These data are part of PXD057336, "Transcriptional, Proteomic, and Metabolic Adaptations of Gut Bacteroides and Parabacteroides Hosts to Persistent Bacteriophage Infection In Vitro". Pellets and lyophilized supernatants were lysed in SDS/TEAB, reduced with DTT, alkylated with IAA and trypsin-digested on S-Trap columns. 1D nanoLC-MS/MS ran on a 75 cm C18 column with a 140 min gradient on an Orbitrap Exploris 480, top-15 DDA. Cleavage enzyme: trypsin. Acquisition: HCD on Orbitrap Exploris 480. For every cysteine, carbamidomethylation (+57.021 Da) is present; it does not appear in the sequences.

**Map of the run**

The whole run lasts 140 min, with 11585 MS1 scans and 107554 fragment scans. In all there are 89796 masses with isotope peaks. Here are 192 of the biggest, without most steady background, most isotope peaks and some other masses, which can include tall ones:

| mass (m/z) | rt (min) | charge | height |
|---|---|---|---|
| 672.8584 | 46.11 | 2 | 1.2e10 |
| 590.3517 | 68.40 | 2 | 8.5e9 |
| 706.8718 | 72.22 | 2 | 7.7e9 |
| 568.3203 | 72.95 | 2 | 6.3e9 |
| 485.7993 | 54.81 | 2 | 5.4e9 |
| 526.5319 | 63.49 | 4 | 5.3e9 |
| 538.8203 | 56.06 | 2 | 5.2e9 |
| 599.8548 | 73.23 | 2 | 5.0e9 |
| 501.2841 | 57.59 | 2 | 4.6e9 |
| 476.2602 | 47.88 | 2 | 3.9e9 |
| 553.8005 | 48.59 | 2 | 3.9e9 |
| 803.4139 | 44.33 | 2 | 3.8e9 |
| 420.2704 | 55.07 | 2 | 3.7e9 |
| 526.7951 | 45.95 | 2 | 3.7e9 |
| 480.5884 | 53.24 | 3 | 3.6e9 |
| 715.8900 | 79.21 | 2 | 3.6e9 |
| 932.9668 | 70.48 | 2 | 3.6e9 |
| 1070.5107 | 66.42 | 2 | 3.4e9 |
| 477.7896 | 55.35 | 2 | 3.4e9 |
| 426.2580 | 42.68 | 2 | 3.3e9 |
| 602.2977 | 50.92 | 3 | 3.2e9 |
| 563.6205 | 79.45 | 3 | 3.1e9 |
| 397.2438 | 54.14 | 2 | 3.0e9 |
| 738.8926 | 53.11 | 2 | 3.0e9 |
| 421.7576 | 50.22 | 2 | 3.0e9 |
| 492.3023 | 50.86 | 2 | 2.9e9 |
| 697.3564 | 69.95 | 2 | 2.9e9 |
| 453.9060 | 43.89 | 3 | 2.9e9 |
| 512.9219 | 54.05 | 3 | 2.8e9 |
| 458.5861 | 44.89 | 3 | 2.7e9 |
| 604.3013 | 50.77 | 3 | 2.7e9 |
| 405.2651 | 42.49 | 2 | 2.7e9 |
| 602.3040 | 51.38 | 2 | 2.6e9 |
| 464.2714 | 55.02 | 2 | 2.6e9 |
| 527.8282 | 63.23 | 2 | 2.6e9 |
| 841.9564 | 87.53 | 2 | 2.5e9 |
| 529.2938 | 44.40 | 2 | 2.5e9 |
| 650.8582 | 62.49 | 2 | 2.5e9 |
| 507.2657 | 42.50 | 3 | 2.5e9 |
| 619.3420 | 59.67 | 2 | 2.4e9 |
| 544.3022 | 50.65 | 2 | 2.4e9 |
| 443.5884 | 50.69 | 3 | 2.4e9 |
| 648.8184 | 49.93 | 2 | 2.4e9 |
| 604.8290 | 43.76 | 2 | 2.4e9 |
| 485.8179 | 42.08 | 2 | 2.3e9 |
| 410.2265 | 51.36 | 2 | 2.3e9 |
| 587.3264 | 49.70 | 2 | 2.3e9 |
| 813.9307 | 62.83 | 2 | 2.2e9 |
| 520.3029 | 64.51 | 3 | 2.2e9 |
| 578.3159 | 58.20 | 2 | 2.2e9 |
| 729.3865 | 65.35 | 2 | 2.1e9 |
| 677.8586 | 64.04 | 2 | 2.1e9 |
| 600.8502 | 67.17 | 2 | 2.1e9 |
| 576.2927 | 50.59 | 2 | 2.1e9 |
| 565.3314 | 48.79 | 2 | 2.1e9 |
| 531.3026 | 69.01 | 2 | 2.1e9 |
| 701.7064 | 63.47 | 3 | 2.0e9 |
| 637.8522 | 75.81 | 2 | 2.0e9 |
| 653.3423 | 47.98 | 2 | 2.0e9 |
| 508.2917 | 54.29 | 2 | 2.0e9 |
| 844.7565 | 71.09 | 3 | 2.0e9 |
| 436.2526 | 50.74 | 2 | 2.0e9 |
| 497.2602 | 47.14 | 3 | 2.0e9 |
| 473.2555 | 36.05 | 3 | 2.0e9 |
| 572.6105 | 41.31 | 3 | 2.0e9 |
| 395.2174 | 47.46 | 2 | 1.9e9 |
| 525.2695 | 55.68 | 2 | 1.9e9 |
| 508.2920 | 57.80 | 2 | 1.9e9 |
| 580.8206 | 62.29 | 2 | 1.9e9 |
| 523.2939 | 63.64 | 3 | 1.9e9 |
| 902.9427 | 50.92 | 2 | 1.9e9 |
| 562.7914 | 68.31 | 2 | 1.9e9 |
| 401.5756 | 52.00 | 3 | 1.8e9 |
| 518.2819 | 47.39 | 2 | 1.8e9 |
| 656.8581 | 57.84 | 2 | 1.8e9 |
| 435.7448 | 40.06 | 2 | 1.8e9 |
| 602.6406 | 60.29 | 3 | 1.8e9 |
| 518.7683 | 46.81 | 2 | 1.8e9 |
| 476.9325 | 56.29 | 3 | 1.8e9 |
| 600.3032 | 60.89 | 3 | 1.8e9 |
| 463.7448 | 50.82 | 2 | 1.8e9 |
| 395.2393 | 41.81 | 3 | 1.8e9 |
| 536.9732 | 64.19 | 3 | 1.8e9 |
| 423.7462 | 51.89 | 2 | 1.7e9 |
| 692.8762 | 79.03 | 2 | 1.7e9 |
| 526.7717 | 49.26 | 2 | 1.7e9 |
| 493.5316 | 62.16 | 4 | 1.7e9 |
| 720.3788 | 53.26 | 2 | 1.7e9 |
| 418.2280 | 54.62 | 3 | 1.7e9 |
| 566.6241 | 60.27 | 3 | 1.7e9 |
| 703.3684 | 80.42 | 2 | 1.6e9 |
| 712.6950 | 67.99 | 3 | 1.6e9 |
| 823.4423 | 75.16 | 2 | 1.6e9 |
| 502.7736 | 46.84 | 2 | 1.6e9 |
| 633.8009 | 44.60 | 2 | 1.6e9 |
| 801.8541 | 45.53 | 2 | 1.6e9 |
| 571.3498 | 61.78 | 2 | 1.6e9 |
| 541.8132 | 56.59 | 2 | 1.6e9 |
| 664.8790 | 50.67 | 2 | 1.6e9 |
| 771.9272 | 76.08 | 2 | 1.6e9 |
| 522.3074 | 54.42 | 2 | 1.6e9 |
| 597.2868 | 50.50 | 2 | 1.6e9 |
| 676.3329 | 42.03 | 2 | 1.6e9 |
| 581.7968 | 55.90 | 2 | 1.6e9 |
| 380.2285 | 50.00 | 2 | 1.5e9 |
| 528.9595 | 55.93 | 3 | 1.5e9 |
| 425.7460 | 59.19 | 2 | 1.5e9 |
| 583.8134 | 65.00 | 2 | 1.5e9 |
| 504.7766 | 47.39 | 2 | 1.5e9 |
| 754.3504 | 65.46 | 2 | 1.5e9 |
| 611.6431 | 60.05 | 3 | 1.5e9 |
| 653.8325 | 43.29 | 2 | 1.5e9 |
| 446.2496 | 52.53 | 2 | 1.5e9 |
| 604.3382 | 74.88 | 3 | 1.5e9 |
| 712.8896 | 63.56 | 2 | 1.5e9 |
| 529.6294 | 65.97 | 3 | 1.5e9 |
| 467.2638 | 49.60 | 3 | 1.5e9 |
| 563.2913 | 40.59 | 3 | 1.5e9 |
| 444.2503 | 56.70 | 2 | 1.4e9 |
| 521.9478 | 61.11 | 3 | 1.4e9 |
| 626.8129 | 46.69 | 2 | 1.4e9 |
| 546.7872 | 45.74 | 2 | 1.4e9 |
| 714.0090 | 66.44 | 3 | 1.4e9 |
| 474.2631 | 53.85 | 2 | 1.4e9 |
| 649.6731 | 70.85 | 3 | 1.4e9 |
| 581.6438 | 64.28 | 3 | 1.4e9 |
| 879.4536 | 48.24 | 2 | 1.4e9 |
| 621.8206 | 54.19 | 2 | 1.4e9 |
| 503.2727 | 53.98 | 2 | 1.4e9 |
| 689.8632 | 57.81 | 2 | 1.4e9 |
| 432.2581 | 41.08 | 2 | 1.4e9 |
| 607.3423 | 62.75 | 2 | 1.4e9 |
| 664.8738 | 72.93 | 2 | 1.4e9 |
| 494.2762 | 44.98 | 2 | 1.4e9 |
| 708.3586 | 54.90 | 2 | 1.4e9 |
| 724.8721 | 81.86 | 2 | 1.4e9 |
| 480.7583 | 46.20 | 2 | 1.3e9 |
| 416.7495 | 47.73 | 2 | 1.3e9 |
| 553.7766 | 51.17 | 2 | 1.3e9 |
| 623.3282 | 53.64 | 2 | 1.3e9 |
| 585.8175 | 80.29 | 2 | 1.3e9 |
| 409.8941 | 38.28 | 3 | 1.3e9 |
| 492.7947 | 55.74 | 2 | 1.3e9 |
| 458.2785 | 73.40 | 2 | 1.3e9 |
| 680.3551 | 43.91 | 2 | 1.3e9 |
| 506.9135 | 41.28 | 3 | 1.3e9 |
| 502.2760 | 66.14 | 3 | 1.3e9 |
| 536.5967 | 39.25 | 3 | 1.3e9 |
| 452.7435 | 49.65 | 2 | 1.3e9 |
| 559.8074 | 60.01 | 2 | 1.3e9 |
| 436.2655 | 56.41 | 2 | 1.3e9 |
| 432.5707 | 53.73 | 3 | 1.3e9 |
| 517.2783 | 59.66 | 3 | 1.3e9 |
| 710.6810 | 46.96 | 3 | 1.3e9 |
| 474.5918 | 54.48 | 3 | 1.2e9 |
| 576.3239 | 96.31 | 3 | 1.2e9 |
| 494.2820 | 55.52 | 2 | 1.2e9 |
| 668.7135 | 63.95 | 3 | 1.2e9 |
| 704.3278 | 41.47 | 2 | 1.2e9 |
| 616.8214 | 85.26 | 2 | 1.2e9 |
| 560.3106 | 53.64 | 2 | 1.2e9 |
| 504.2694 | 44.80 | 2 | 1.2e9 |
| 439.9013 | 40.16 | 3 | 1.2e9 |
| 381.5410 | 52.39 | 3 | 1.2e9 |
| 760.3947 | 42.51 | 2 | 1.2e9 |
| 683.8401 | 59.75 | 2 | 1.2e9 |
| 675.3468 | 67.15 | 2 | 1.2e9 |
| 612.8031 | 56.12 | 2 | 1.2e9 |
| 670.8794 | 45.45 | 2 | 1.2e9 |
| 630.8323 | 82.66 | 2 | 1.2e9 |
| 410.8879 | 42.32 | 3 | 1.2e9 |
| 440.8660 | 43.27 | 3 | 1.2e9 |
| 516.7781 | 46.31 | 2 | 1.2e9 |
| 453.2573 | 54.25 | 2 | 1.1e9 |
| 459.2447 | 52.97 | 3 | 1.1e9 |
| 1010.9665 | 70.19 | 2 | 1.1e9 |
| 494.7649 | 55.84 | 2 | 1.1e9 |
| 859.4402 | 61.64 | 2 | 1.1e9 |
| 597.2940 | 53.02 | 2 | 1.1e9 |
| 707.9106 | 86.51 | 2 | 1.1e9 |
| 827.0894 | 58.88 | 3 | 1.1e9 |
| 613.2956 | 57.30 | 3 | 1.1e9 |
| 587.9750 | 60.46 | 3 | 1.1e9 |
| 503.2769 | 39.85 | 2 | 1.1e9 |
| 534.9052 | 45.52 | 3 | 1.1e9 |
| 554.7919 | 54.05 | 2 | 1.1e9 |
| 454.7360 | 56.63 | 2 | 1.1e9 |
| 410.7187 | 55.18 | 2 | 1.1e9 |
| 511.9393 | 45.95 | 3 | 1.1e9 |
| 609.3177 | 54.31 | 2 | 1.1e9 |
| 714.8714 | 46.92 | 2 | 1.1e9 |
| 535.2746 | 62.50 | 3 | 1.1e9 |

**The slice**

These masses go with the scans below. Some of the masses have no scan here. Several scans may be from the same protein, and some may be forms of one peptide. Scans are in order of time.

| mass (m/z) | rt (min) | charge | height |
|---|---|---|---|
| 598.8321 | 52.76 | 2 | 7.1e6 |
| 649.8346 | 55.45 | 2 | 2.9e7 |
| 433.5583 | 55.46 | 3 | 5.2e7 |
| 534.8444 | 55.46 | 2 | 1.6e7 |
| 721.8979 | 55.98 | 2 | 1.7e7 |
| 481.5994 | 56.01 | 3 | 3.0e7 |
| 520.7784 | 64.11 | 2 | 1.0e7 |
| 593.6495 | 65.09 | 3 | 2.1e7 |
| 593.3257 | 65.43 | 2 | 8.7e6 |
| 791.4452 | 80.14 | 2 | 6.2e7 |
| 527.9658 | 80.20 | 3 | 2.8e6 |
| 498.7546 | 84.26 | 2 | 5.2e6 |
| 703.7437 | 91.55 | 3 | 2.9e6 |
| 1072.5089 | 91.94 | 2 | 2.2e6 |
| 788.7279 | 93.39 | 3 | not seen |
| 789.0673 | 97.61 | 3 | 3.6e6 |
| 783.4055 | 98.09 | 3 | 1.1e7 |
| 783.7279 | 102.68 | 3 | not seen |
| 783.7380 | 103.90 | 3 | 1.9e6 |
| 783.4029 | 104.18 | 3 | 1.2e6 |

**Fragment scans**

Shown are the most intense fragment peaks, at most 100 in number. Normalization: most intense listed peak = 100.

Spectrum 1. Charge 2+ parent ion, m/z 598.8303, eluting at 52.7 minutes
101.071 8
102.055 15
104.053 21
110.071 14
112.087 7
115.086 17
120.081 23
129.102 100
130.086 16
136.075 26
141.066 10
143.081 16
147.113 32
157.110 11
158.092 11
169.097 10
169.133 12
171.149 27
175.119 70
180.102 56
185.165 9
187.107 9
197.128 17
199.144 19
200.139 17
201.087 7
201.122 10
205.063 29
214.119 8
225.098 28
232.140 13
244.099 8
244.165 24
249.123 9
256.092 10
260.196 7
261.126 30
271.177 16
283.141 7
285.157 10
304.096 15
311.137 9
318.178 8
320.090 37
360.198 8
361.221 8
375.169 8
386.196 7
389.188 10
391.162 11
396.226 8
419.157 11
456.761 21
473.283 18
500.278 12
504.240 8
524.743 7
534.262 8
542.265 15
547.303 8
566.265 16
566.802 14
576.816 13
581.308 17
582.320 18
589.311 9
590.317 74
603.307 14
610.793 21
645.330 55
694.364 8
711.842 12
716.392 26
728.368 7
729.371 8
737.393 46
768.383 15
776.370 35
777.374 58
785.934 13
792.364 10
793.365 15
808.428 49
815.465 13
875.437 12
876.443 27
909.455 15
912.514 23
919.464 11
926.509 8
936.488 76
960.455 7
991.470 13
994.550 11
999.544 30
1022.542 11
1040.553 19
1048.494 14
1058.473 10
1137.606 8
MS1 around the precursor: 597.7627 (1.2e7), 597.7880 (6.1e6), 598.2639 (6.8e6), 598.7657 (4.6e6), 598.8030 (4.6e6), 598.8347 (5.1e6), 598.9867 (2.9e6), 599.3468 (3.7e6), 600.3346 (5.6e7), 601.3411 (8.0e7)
Match: RNYIFNTIR (near certain)
Source protein: Histidine--tRNA ligase (hisS, A0A3E4KQ39, Bacteroides intestinalis)
Fragment ions:
m/z 175.119: y1
m/z 926.509: y7
m/z 1040.553: y8
m/z 547.303: b4
m/z 694.364: b5
m/z 909.455: b7
m/z 1022.542: b8
m/z 157.110: y1-H2O
m/z 158.092: y1-NH3
m/z 271.177: y2-NH3
m/z 994.550: a8
m/z 590.317: prec-NH3++
m/z 112.087: Imm-R-NH3
m/z 120.081: Imm-F
m/z 136.075: Imm-Y
Further peaks fit a co-eluting peptide: M(+15.99)GDVMGDLQGR [z=2] - b2 205.063, y2 232.140, b3 320.090, y3 360.198, b4 419.157, y4 473.283, y6 645.330, y7 776.370, y8 875.437

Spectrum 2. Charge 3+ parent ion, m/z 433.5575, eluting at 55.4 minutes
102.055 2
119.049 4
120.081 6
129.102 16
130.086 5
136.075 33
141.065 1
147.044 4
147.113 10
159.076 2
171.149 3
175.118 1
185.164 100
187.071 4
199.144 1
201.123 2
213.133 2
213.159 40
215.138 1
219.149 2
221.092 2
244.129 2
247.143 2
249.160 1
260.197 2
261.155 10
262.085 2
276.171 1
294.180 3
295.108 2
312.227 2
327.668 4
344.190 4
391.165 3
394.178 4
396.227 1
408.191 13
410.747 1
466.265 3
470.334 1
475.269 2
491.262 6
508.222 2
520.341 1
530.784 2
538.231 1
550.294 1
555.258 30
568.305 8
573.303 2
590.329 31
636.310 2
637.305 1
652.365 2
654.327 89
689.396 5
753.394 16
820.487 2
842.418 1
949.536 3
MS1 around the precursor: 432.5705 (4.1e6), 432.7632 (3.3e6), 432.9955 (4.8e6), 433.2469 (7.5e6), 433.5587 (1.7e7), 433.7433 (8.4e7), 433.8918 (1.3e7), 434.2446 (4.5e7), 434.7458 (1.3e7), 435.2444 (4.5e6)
Match: YGEEGDKLLFK (near certain)
Source protein: Histidine--tRNA ligase (hisS, A0A3E4KQ39, Bacteroides intestinalis)
Fragment ions:
m/z 147.113: y1
m/z 294.180: y2
m/z 520.341: y4
m/z 820.487: y7
m/z 410.747: y7++
m/z 949.536: y8
m/z 475.269: y8++
m/z 568.305: y10++
m/z 221.092: b2
m/z 129.102: y1-H2O
m/z 130.086: y1-NH3
m/z 276.171: y2-H2O
m/z 466.265: y8-H2O++
m/z 530.784: y9-H2O++
m/z 102.055: Imm-E
m/z 120.081: Imm-F
m/z 136.075: Imm-Y
Further peaks fit a co-eluting peptide: LVVFM(+15.99)NK [z=2] - b2 213.159, y2 261.155, b3 312.227, y3 408.191, y4 555.258, y5 654.327, y6 753.394

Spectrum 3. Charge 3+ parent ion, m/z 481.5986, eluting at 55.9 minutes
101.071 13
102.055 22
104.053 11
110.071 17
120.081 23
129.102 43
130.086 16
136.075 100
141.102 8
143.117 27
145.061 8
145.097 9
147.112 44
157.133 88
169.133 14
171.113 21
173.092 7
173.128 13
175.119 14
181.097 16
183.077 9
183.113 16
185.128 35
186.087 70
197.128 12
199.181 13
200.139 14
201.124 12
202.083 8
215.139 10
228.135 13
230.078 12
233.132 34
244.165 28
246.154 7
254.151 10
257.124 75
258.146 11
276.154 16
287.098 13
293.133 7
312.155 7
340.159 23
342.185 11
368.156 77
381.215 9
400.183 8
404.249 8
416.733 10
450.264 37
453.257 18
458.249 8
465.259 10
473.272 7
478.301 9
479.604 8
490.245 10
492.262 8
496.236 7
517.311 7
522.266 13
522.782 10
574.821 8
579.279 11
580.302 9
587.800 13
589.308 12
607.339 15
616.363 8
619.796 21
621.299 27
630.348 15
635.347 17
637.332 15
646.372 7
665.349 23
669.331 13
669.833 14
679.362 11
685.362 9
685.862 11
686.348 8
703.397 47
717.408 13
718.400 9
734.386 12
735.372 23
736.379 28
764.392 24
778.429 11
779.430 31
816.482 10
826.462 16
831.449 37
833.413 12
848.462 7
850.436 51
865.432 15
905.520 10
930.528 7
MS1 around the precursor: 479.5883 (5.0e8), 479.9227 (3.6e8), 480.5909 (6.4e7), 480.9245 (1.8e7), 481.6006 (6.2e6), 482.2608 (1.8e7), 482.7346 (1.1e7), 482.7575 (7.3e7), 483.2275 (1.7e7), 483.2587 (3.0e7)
Match: IGLDNVNAELKEK (very likely)
Source protein: Histidine--tRNA ligase (hisS, A0A3E4KQ39, Bacteroides intestinalis)
Fragment ions:
m/z 147.112: y1
m/z 276.154: y2
m/z 404.249: y3
m/z 646.372: y5
m/z 717.408: y6
m/z 831.449: y7
m/z 930.528: y8
m/z 522.782: y9++
m/z 580.302: y10++
m/z 665.349: y12++
m/z 171.113: b2
m/z 129.102: y1-H2O
m/z 130.086: y1-NH3
m/z 258.146: y2-H2O
m/z 381.215: b4-H2O
m/z 496.236: b5-NH3
m/z 143.117: a2
m/z 102.055: Imm-E

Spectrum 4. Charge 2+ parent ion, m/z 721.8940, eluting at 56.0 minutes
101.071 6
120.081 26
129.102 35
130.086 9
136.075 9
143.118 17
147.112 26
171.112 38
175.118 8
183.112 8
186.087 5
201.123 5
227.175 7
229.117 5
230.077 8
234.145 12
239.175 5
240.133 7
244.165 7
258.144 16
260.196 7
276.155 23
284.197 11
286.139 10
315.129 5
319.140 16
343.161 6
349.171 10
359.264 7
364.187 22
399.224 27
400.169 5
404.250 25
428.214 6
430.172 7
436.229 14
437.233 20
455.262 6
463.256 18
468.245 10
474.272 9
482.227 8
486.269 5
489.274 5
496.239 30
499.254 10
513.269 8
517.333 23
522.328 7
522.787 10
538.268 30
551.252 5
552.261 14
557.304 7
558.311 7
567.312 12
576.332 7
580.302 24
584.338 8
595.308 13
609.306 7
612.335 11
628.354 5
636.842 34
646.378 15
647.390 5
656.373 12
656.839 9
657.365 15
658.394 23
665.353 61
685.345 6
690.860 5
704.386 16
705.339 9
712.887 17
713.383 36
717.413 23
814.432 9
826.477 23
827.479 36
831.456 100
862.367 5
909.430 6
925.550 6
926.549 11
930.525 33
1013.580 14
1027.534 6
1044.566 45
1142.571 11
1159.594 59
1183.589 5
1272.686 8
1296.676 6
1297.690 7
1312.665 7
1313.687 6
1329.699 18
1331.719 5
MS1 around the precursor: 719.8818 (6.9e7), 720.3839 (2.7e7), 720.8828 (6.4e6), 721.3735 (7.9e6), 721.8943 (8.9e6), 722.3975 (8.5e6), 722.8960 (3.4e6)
The same neutral mass as scan 3, at another charge and at about the same time. The peaks in common include that scan's y3, y5, y6, y7, y8, y9++, y10++ and y12++.
Match: IGLDNVNAELKEK (near certain)
Source protein: Histidine--tRNA ligase (hisS, A0A3E4KQ39, Bacteroides intestinalis)
Fragment ions:
m/z 147.112: y1
m/z 276.155: y2
m/z 404.250: y3
m/z 517.333: y4
m/z 646.378: y5
m/z 717.413: y6
m/z 831.456: y7
m/z 930.525: y8
m/z 1044.566: y9
m/z 522.787: y9++
m/z 1159.594: y10
m/z 580.302: y10++
m/z 1272.686: y11
m/z 636.842: y11++
m/z 1329.699: y12
m/z 665.353: y12++
m/z 171.112: b2
m/z 284.197: b3
m/z 399.224: b4
m/z 513.269: b5
m/z 612.335: b6
m/z 1296.676: b12
m/z 129.102: y1-H2O
m/z 130.086: y1-NH3
m/z 258.144: y2-H2O
m/z 814.432: y7-NH3
m/z 1027.534: y9-NH3
m/z 1142.571: y10-NH3
m/z 1312.665: y12-NH3
m/z 656.839: y12-NH3++
m/z 496.239: b5-NH3
m/z 595.308: b6-NH3
m/z 909.430: b9-NH3
m/z 143.118: a2
m/z 584.338: a6
m/z 712.887: prec-H2O++
m/z 713.383: prec-NH3++
m/z 186.087: NA internal
m/z 201.123: LD-CO internal
m/z 229.117: LD internal
m/z 230.077: DN internal
m/z 286.139: GLD internal
m/z 315.129: NAE internal
m/z 343.161: LDN internal
m/z 428.214: NAEL internal
m/z 1297.690: b12 iso1

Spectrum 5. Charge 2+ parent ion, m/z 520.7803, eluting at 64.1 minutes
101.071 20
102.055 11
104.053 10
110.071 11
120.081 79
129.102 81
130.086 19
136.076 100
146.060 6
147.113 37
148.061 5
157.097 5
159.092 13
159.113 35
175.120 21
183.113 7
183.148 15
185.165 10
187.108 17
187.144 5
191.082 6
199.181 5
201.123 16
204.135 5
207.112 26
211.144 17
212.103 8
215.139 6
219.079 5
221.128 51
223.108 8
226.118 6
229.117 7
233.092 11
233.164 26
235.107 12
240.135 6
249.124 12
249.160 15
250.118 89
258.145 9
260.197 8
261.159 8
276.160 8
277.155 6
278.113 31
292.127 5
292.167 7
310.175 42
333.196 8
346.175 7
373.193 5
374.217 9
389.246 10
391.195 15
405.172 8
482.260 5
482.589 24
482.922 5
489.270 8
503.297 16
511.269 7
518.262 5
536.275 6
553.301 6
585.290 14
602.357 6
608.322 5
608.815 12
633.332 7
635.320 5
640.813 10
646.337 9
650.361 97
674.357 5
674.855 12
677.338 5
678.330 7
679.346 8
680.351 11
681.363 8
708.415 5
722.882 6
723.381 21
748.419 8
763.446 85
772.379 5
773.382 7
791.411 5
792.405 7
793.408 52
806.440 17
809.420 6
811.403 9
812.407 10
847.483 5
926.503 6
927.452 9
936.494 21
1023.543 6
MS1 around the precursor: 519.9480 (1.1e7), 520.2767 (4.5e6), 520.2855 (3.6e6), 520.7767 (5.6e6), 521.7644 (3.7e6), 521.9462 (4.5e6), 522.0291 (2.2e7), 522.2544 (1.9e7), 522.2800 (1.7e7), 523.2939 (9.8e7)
Against scan 1, this peptide measures about 156.10 Da lighter. Shared peaks include scan 1's y1 and y7. Moved by the same mass: that scan's b4 to 391.195 (b3 here).
Match: NYIFNTIR (near certain)
Source protein: Histidine--tRNA ligase (hisS, A0A3E4KQ39, Bacteroides intestinalis)
Fragment ions:
m/z 175.120: y1
m/z 389.246: y3
m/z 503.297: y4
m/z 650.361: y5
m/z 763.446: y6
m/z 926.503: y7
m/z 278.113: b2
m/z 391.195: b3
m/z 633.332: y5-NH3
m/z 373.193: b3-H2O
m/z 250.118: a2
m/z 120.081: Imm-F
m/z 136.076: Imm-Y

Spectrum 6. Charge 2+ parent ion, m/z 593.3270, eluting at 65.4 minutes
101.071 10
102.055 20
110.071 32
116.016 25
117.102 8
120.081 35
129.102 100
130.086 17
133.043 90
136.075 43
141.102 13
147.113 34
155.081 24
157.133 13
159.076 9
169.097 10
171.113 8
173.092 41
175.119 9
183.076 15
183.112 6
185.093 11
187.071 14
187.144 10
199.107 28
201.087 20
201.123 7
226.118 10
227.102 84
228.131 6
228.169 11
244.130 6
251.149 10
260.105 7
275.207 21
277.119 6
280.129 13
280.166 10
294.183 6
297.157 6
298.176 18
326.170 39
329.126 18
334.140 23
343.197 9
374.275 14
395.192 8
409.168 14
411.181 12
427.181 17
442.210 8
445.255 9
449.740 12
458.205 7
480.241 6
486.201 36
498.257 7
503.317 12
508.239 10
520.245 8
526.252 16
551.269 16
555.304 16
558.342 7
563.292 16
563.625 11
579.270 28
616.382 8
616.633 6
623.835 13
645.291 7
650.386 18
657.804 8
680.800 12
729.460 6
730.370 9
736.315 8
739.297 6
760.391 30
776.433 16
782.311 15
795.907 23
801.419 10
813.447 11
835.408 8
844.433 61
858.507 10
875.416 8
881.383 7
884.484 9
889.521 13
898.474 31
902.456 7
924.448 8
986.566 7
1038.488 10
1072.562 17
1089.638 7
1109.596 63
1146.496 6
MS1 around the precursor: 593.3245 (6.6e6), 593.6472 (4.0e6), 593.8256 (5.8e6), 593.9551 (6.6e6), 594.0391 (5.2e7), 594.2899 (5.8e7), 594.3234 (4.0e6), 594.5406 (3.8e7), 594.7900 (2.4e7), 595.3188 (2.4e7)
Against scan 4, this peptide measures about 257.13 Da lighter. Shared peaks include that scan's b2 and y1. Moved by the same mass: scan 4's y10 to 902.456 (y8 here), y12 to 1072.562 (y10 here).
Match: IGLDNVNAELK (toss-up)
Source protein: Histidine--tRNA ligase (hisS, A0A3E4KQ39, Bacteroides intestinalis), if the peptide is right
Fragment ions:
m/z 147.113: y1
m/z 902.456: y8
m/z 1072.562: y10
m/z 171.113: b2
m/z 129.102: y1-H2O
m/z 130.086: y1-NH3
m/z 102.055: Imm-E
Further peaks fit a co-eluting peptide: EAPEVCPACLHPQAYFEVKK [z=4] - b2 201.087, y2 275.207, y3 374.275, b4 427.181, y4 503.317, b5 526.252, y5 650.386, y6 813.447, y7 884.484, y9 1109.596

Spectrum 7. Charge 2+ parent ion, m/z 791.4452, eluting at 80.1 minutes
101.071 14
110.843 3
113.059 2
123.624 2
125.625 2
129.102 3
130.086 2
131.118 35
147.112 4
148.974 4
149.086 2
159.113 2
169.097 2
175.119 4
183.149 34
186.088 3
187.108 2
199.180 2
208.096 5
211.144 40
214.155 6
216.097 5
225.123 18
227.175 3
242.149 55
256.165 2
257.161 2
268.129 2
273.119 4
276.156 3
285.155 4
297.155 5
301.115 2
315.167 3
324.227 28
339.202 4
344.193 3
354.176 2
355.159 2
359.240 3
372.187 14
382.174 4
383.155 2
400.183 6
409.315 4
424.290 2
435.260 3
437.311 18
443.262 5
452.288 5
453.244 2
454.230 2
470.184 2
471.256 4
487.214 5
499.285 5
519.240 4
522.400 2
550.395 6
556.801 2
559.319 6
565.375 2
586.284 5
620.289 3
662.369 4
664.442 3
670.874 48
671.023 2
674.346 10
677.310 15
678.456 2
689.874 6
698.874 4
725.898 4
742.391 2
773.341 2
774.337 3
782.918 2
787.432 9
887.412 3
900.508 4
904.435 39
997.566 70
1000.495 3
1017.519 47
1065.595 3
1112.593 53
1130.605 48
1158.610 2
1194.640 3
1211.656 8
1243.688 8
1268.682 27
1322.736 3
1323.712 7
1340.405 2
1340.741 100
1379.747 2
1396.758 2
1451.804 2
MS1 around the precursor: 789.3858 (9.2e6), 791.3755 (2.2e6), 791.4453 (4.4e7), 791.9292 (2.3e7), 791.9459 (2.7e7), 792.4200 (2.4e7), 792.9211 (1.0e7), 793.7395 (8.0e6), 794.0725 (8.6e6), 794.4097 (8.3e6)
Match: LQPIILLNGTNEEK (near certain)
Source protein: Histidine--tRNA ligase (hisS, A0A3E4KQ39, Bacteroides intestinalis)
Fragment ions:
m/z 147.112: y1
m/z 276.156: y2
m/z 519.240: y4
m/z 620.289: y5
m/z 677.310: y6
m/z 904.435: y8
m/z 1017.519: y9
m/z 1130.605: y10
m/z 1243.688: y11
m/z 1340.741: y12
m/z 670.874: y12++
m/z 242.149: b2
m/z 339.202: b3
m/z 452.288: b4
m/z 565.375: b5
m/z 678.456: b6
m/z 129.102: y1-H2O
m/z 130.086: y1-NH3
m/z 773.341: y7-H2O
m/z 887.412: y8-NH3
m/z 1000.495: y9-NH3
m/z 1112.593: y10-H2O
m/z 556.801: y10-H2O++
m/z 1322.736: y12-H2O
m/z 1323.712: y12-NH3
m/z 725.898: y13-H2O++
m/z 225.123: b2-NH3
m/z 435.260: b4-NH3
m/z 214.155: a2
m/z 424.290: a4
m/z 183.149: PI-CO internal
m/z 199.180: II-CO internal
m/z 211.144: PI internal
m/z 216.097: TN internal
m/z 227.175: II internal
m/z 273.119: NGT internal
m/z 285.155: LNG internal
m/z 324.227: PII internal
m/z 437.311: PIIL internal
m/z 550.395: PIILL internal
m/z 664.442: PIILLN internal
m/z 101.071: Imm-Q
Further peaks fit a co-eluting peptide: VSQGVDPLLDAEAIR [z=2] - y1 175.119, b2 187.108, b3 315.167, y3 359.240, b4 372.187, b5 471.256, y5 559.319, b6 586.284, y6 674.346, y7 787.432, y8 900.508, y9 997.566, y11 1211.656, y12 1268.682

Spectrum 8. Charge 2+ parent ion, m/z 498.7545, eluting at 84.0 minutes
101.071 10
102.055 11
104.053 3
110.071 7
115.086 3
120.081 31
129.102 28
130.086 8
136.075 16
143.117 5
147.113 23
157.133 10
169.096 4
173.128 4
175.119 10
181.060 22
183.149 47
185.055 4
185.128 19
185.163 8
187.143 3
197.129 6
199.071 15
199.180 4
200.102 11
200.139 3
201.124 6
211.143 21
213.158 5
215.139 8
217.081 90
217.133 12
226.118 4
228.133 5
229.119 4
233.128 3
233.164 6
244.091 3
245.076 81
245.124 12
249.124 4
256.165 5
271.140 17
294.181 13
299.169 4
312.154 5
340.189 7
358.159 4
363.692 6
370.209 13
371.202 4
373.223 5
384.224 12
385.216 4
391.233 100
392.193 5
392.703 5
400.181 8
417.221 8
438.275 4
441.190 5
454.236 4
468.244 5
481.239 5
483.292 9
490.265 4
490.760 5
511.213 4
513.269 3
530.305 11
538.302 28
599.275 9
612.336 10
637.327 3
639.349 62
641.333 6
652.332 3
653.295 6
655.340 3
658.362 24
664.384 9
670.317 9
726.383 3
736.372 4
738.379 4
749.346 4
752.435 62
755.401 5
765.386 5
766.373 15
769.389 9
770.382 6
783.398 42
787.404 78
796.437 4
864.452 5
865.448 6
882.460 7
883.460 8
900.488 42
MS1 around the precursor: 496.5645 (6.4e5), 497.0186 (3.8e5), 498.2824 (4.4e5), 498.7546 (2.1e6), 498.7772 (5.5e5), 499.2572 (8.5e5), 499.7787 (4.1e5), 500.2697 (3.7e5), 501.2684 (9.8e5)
Match: DEITFPFK (near certain)
Source protein: Histidine--tRNA ligase (hisS, A0A3E4KQ39, Bacteroides intestinalis)
Fragment ions:
m/z 147.113: y1
m/z 294.181: y2
m/z 391.233: y3
m/z 538.302: y4
m/z 639.349: y5
m/z 752.435: y6
m/z 245.076: b2
m/z 358.159: b3
m/z 129.102: y1-H2O
m/z 130.086: y1-NH3
m/z 373.223: y3-H2O
m/z 864.452: y7-NH3
m/z 217.081: a2
m/z 102.055: Imm-E
m/z 120.081: Imm-F
m/z 865.448: y7-NH3 iso1

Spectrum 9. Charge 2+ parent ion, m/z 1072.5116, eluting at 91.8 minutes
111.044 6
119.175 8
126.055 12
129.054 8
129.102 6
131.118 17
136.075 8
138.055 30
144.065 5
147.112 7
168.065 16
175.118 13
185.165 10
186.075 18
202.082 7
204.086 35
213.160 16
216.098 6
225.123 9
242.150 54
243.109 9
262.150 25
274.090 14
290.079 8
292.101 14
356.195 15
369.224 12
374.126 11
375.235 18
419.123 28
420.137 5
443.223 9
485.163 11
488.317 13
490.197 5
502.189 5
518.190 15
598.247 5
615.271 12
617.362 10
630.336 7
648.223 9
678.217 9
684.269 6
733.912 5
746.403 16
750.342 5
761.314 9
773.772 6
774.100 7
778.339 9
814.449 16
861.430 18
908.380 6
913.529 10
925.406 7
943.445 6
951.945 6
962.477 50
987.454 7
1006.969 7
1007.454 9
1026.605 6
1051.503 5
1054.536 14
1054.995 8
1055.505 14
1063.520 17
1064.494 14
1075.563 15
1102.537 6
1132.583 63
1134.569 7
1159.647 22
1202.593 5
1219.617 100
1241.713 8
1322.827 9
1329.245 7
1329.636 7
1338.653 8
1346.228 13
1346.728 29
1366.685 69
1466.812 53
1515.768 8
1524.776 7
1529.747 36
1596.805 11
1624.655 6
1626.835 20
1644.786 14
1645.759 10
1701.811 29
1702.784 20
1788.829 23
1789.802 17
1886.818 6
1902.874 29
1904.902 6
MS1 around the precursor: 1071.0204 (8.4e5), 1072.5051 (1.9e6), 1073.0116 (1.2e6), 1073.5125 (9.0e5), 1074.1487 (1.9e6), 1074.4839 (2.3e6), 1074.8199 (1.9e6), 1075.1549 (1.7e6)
Match: IQNSGDYFSGLTDEELLSR (likely) or IQNSGDYFSGITDEELLSR (long shot)
Source protein: Histidine--tRNA ligase (hisS, A0A3E4KQ39, Bacteroides intestinalis)
Fragment ions (top candidate):
m/z 175.118: y1
m/z 262.150: y2
m/z 375.235: y3
m/z 488.317: y4
m/z 617.362: y5
m/z 746.403: y6
m/z 861.430: y7
m/z 962.477: y8
m/z 1075.563: y9
m/z 1132.583: y10
m/z 1219.617: y11
m/z 1366.685: y12
m/z 1529.747: y13
m/z 1644.786: y14
m/z 1701.811: y15
m/z 1788.829: y16
m/z 1902.874: y17
m/z 951.945: y17++
m/z 242.150: b2
m/z 356.195: b3
m/z 443.223: b4
m/z 615.271: b6
m/z 778.339: b7
m/z 925.406: b8
m/z 1202.593: y11-NH3
m/z 1006.969: y18-H2O++
m/z 1007.454: y18-NH3++
m/z 225.123: b2-NH3
m/z 598.247: b6-NH3
m/z 761.314: b7-NH3
m/z 908.380: b8-NH3
m/z 750.342: a7
m/z 202.082: NS internal
m/z 243.109: QN internal
m/z 136.075: Imm-Y

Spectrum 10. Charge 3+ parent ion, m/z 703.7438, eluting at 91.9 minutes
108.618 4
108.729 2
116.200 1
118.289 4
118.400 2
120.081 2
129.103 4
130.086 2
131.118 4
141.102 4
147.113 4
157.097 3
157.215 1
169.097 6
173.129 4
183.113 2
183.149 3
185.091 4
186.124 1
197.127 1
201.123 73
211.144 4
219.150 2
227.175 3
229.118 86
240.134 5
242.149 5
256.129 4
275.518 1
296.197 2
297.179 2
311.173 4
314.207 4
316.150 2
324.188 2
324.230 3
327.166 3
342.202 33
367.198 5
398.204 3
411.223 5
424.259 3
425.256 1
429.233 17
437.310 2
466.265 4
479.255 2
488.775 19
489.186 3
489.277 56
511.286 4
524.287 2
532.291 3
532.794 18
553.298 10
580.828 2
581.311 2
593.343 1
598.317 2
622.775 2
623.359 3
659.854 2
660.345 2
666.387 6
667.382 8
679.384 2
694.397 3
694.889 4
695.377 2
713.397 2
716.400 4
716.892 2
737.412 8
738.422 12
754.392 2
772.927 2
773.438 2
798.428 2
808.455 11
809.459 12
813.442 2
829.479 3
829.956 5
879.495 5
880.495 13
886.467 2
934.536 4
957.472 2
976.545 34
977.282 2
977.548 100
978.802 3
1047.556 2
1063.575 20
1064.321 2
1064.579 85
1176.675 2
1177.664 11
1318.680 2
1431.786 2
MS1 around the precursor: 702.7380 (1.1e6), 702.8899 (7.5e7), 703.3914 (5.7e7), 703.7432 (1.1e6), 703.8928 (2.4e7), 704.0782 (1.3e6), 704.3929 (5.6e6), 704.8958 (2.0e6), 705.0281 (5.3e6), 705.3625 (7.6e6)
Match: LQPIILLN(+0.98)GTNEEKLATLK (long shot)
Source protein: Histidine--tRNA ligase (hisS, A0A3E4KQ39, Bacteroides intestinalis), if the peptide is right
Fragment ions:
m/z 147.113: y1
m/z 1318.680: y12
m/z 659.854: y12++
m/z 1431.786: y13
m/z 716.400: y13++
m/z 772.927: y14++
m/z 829.479: y15++
m/z 934.536: y17++
m/z 623.359: y17+++
m/z 242.149: b2
m/z 129.103: y1-H2O
m/z 130.086: y1-NH3

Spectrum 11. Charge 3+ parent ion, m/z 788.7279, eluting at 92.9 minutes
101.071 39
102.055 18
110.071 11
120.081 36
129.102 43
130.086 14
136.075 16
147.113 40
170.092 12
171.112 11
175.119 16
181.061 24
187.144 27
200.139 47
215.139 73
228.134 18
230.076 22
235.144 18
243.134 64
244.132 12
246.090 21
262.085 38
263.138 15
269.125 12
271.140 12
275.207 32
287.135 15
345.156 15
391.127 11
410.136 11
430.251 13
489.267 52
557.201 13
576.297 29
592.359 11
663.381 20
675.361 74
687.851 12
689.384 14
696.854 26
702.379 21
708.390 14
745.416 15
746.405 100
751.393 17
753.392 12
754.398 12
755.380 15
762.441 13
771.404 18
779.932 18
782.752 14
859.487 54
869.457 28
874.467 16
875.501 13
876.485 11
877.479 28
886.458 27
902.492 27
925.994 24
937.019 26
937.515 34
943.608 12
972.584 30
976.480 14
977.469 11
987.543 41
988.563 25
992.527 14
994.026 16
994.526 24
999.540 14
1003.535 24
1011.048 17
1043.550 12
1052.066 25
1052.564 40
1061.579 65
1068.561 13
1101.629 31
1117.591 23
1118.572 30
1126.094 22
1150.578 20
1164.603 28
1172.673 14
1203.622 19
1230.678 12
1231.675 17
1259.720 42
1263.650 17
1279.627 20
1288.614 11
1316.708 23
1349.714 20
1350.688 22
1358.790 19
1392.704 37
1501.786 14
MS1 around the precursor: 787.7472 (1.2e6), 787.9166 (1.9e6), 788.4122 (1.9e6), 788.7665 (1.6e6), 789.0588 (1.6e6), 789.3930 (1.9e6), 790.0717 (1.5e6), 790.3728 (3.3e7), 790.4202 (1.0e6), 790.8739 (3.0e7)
Match: NM(+15.99)ETGEQSLVSAEELIQTLKK (very likely)
Source protein: a variant or close relative of Histidine--tRNA ligase (hisS, A0A3E4KQ39, Bacteroides intestinalis)
Fragment ions:
m/z 147.113: y1
m/z 275.207: y2
m/z 1172.673: y10
m/z 1259.720: y11
m/z 1358.790: y12
m/z 937.019: y17++
m/z 987.543: y18++
m/z 1052.066: y19++
m/z 262.085: b2
m/z 391.127: b3
m/z 129.102: y1-H2O
m/z 130.086: y1-NH3
m/z 1043.550: y19-NH3++
m/z 101.071: Imm-Q
m/z 102.055: Imm-E
m/z 937.515: y17++ iso1
m/z 1052.564: y19++ iso1
Further peaks fit a co-eluting peptide: IETGIIHVGDEVEILGLGEDKK [z=3] - b2 243.134, y5 576.297, y6 689.384, y7 746.405, y8 859.487, b12 1263.650, b13 1392.704

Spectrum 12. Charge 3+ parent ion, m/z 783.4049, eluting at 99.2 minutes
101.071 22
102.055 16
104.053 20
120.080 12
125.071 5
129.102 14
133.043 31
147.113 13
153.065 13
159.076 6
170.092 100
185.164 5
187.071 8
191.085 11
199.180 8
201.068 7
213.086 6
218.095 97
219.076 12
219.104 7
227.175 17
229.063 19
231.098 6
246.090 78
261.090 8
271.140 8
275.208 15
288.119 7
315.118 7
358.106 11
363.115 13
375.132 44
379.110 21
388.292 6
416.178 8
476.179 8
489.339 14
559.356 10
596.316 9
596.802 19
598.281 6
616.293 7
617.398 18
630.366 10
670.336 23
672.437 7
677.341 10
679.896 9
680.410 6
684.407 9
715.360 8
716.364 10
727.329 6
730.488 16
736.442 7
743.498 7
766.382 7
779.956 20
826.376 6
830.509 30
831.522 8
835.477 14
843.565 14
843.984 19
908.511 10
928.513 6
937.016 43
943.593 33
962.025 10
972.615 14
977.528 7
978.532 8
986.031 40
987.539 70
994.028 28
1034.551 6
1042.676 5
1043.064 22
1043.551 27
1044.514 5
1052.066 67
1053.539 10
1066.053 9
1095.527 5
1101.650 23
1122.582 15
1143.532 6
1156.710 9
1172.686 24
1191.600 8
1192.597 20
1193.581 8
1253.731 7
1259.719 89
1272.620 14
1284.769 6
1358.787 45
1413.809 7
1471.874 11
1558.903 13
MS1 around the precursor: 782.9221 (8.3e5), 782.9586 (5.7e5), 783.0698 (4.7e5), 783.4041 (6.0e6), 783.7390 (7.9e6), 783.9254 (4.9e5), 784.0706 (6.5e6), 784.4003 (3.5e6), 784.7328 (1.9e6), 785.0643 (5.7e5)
Relative to scan 11, this peptide measures about 15.97 Da lighter. Shared peaks include that scan's y1, y2, y10, y11, y12, y17++, y18++ and y19++.
Match: NMETGEQSLVSAEELIQTLKK (near certain)
Source protein: a variant or close relative of Histidine--tRNA ligase (hisS, A0A3E4KQ39, Bacteroides intestinalis)
Fragment ions:
m/z 147.113: y1
m/z 275.208: y2
m/z 388.292: y3
m/z 489.339: y4
m/z 617.398: y5
m/z 730.488: y6
m/z 843.565: y7
m/z 972.615: y8
m/z 1101.650: y9
m/z 1172.686: y10
m/z 1259.719: y11
m/z 630.366: y11++
m/z 1358.787: y12
m/z 679.896: y12++
m/z 1471.874: y13
m/z 736.442: y13++
m/z 1558.903: y14
m/z 779.956: y14++
m/z 843.984: y15++
m/z 908.511: y16++
m/z 937.016: y17++
m/z 987.539: y18++
m/z 1052.066: y19++
m/z 246.090: b2
m/z 375.132: b3
m/z 476.179: b4
m/z 129.102: y1-H2O
m/z 835.477: y15-NH3++
m/z 978.532: y18-H2O++
m/z 1043.064: y19-H2O++
m/z 1043.551: y19-NH3++
m/z 229.063: b2-NH3
m/z 358.106: b3-NH3
m/z 218.095: a2
m/z 159.076: TG internal
m/z 187.071: GE internal
m/z 199.180: LI-CO internal
m/z 213.086: ET-H2O internal
m/z 227.175: LI internal
m/z 231.098: ET internal
m/z 261.090: ME internal
m/z 288.119: ETG internal
m/z 416.178: TGEQ internal
m/z 101.071: Imm-Q
m/z 102.055: Imm-E
m/z 104.053: Imm-M

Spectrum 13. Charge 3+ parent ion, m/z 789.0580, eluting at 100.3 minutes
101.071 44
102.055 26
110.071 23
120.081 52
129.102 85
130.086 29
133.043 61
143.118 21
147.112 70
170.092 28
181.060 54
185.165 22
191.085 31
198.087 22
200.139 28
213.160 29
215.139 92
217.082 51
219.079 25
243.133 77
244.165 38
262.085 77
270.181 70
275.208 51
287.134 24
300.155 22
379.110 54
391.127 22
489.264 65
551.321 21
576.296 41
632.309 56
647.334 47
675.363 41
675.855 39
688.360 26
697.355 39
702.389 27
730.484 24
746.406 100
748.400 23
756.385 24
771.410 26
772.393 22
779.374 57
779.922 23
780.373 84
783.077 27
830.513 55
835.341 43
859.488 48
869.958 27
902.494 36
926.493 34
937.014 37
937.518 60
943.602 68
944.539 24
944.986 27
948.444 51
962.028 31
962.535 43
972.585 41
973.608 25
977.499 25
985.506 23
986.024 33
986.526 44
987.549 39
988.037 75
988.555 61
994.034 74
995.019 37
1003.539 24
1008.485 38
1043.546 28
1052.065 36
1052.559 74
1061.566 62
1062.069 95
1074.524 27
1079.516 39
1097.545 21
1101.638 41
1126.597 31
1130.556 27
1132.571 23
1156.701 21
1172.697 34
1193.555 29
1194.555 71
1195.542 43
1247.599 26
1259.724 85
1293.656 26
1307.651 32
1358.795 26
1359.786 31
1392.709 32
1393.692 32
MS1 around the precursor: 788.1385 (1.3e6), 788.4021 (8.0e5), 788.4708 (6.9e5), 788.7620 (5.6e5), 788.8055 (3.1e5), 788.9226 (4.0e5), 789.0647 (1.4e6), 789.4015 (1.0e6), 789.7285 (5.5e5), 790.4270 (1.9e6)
Against scan 11, this peptide measures about 0.99 Da heavier. Shared peaks include scan 11's b2, b3, y1, y2, y10, y11 and y12. Shifted by that mass, divided by the ion's charge: scan 11's y17++ to 937.518, y18++ to 988.037, y19++ to 1052.559.
Match: NM(+15.99)ETGEQ(+0.98)SLVSAEELIQTLKK (toss-up) or NM(+15.99)ETGEQSLVSAEELIQTLKK selected as M+1 (long shot)
Source protein: a variant or close relative of Histidine--tRNA ligase (hisS, A0A3E4KQ39, Bacteroides intestinalis)
Fragment ions (top candidate):
m/z 147.112: y1
m/z 275.208: y2
m/z 730.484: y6
m/z 1101.638: y9
m/z 551.321: y9++
m/z 1172.697: y10
m/z 1259.724: y11
m/z 1358.795: y12
m/z 937.518: y17++
m/z 988.037: y18++
m/z 1052.559: y19++
m/z 262.085: b2
m/z 391.127: b3
m/z 129.102: y1-H2O
m/z 130.086: y1-NH3
m/z 1043.546: y19-H2O++
m/z 198.087: b2-CH4SO
m/z 101.071: Imm-Q
m/z 102.055: Imm-E

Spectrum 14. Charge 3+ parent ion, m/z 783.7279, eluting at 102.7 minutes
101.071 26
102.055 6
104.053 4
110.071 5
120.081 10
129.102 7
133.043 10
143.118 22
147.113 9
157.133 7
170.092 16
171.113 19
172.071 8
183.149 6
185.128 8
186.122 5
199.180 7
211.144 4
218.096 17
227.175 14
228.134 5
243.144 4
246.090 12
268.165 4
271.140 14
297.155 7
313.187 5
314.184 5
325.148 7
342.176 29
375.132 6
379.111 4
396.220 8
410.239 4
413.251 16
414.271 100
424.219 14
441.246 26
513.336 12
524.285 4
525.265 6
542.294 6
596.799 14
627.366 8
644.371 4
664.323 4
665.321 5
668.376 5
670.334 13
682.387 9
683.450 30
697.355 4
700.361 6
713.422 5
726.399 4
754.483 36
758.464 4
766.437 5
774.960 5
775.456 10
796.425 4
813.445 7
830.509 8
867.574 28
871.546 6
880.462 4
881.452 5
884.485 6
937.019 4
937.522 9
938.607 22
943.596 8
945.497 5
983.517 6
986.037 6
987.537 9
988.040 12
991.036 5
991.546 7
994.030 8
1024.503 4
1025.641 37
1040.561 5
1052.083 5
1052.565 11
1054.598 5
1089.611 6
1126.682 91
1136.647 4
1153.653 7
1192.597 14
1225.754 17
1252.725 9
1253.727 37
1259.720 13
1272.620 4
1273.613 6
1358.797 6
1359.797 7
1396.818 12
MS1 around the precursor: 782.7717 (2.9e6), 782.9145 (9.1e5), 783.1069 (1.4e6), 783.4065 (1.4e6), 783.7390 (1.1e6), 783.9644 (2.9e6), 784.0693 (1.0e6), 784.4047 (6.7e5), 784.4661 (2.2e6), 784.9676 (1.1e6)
Match: NMETGEQ(+0.98)SLVSAEELIQTLKK (long shot) or NMETGEQSLVSAEELIQTLKK selected as M+1 (long shot)
Source protein: a variant or close relative of Histidine--tRNA ligase (hisS, A0A3E4KQ39, Bacteroides intestinalis), if the peptide is right
Fragment ions (top candidate):
m/z 147.113: y1
m/z 1259.720: y11
m/z 1358.797: y12
m/z 937.522: y17++
m/z 988.040: y18++
m/z 1052.565: y19++
m/z 246.090: b2
m/z 375.132: b3
m/z 129.102: y1-H2O
m/z 218.096: a2
m/z 101.071: Imm-Q
m/z 102.055: Imm-E
m/z 104.053: Imm-M
m/z 1359.797: y12 iso1

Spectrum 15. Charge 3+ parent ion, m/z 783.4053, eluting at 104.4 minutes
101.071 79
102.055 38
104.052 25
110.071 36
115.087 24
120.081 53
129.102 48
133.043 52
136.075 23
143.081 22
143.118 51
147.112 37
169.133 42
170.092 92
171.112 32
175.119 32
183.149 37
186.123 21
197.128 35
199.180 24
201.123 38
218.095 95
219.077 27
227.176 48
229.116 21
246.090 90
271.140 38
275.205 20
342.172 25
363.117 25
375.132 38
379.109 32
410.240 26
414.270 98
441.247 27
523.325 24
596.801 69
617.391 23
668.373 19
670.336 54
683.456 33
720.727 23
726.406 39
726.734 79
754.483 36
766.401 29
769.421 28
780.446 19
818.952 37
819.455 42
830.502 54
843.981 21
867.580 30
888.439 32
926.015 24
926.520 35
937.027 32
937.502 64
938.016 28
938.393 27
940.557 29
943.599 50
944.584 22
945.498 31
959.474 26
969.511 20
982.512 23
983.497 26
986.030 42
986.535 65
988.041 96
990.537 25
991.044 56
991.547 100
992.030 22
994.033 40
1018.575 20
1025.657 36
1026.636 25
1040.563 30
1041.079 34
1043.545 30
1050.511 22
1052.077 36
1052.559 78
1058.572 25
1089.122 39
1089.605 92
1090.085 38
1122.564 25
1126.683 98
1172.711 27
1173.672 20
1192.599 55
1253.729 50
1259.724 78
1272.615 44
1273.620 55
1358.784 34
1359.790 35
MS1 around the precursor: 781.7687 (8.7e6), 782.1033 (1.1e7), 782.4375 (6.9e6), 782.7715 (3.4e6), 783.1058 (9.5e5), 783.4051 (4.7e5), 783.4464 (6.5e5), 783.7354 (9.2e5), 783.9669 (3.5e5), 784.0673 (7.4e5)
Same precursor as scan 12, but 5 min later. The peaks in common include scan 12's y2, y5, y10, y11, y12, y15++, y17++ and y19++.
Match: NMETGEQSLVSAEELIQTLKK (very likely)
Source protein: a variant or close relative of Histidine--tRNA ligase (hisS, A0A3E4KQ39, Bacteroides intestinalis)
Fragment ions:
m/z 147.112: y1
m/z 275.205: y2
m/z 617.391: y5
m/z 1172.711: y10
m/z 1259.724: y11
m/z 1358.784: y12
m/z 843.981: y15++
m/z 937.027: y17++
m/z 1052.077: y19++
m/z 246.090: b2
m/z 375.132: b3
m/z 129.102: y1-H2O
m/z 1043.545: y19-NH3++
m/z 218.095: a2
m/z 101.071: Imm-Q
m/z 102.055: Imm-E
m/z 104.052: Imm-M
m/z 1359.790: y12 iso1

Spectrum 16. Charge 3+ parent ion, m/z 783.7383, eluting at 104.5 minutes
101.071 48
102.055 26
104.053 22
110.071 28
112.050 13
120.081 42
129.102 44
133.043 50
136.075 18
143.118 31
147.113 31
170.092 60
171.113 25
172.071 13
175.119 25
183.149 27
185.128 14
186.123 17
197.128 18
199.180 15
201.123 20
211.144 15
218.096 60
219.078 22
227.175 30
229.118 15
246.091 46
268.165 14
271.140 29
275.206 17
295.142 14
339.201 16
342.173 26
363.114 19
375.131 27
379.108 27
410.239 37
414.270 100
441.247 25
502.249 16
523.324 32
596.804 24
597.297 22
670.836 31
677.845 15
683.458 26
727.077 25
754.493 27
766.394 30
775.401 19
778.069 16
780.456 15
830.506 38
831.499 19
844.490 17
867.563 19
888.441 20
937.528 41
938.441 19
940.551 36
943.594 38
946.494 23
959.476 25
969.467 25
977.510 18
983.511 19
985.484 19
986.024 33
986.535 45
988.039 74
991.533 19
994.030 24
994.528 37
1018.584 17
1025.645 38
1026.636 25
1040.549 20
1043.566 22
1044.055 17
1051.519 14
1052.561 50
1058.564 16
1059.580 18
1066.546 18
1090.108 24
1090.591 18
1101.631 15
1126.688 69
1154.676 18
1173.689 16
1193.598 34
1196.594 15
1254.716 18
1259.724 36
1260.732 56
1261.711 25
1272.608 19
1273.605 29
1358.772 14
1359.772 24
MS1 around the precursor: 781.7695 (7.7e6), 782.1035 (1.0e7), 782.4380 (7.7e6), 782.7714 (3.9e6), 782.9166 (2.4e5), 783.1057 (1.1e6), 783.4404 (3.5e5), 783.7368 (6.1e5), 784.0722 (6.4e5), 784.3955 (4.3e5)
Match: NMETGEQ(+0.98)SLVSAEELIQTLKK (long shot) or NMETGEQSLVSAEELIQTLKK selected as M+1 (long shot) or NMETGEQSLVSAEELIQ(+0.98)TLKK (long shot)
Source protein: a variant or close relative of Histidine--tRNA ligase (hisS, A0A3E4KQ39, Bacteroides intestinalis), if the peptide is right
Fragment ions (top candidate):
m/z 147.113: y1
m/z 275.206: y2
m/z 1101.631: y9
m/z 1259.724: y11
m/z 1358.772: y12
m/z 844.490: y15++
m/z 937.528: y17++
m/z 988.039: y18++
m/z 1052.561: y19++
m/z 246.091: b2
m/z 375.131: b3
m/z 129.102: y1-H2O
m/z 1154.676: y10-H2O
m/z 1043.566: y19-H2O++
m/z 1044.055: y19-NH3++
m/z 218.096: a2
m/z 778.069: prec-NH3+++
m/z 101.071: Imm-Q
m/z 102.055: Imm-E
m/z 104.053: Imm-M
m/z 1260.732: y11 iso1

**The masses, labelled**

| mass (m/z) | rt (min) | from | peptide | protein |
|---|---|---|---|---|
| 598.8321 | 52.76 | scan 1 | RNYIFNTIR | hisS |
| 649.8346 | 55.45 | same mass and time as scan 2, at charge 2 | YGEEGDKLLFK | hisS |
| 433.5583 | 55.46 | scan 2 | YGEEGDKLLFK | hisS |
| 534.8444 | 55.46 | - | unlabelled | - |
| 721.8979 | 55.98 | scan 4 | IGLDNVNAELKEK | hisS |
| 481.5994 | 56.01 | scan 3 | IGLDNVNAELKEK | hisS |
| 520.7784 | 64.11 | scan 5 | NYIFNTIR | hisS |
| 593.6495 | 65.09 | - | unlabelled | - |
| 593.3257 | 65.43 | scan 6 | IGLDNVNAELK (uncertain) | hisS, if the peptide is right |
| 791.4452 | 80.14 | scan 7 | LQPIILLNGTNEEK | hisS |
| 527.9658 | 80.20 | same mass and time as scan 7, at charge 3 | LQPIILLNGTNEEK | hisS |
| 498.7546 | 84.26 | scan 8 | DEITFPFK | hisS |
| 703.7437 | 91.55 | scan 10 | LQPIILLN(+0.98)GTNEEKLATLK (only a guess) | hisS, if the peptide is right |
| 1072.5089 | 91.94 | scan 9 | IQNSGDYFSGLTDEELLSR (I or L uncertain) | hisS |
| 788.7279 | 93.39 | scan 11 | NM(+15.99)ETGEQSLVSAEELIQTLKK | a variant or close relative of hisS |
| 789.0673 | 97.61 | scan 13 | NM(+15.99)ETGEQ(+0.98)SLVSAEELIQTLKK (uncertain) | a variant or close relative of hisS |
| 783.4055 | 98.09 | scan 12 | NMETGEQSLVSAEELIQTLKK | a variant or close relative of hisS |
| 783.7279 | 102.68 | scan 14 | NMETGEQ(+0.98)SLVSAEELIQTLKK (only a guess) | a variant or close relative of hisS, if the peptide is right |
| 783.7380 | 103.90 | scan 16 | NMETGEQ(+0.98)SLVSAEELIQTLKK (only a guess) | a variant or close relative of hisS, if the peptide is right |
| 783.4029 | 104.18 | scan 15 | NMETGEQSLVSAEELIQTLKK | a variant or close relative of hisS |

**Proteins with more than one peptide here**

- Scans 1, 2, 3, 4, 5, 7, 8, 9, 11, 12, 13 and 15: 8 peptides of Histidine--tRNA ligase (hisS, A0A3E4KQ39, Bacteroides intestinalis) or of its close relatives. Scans 6, 10, 14 and 16 may belong here too.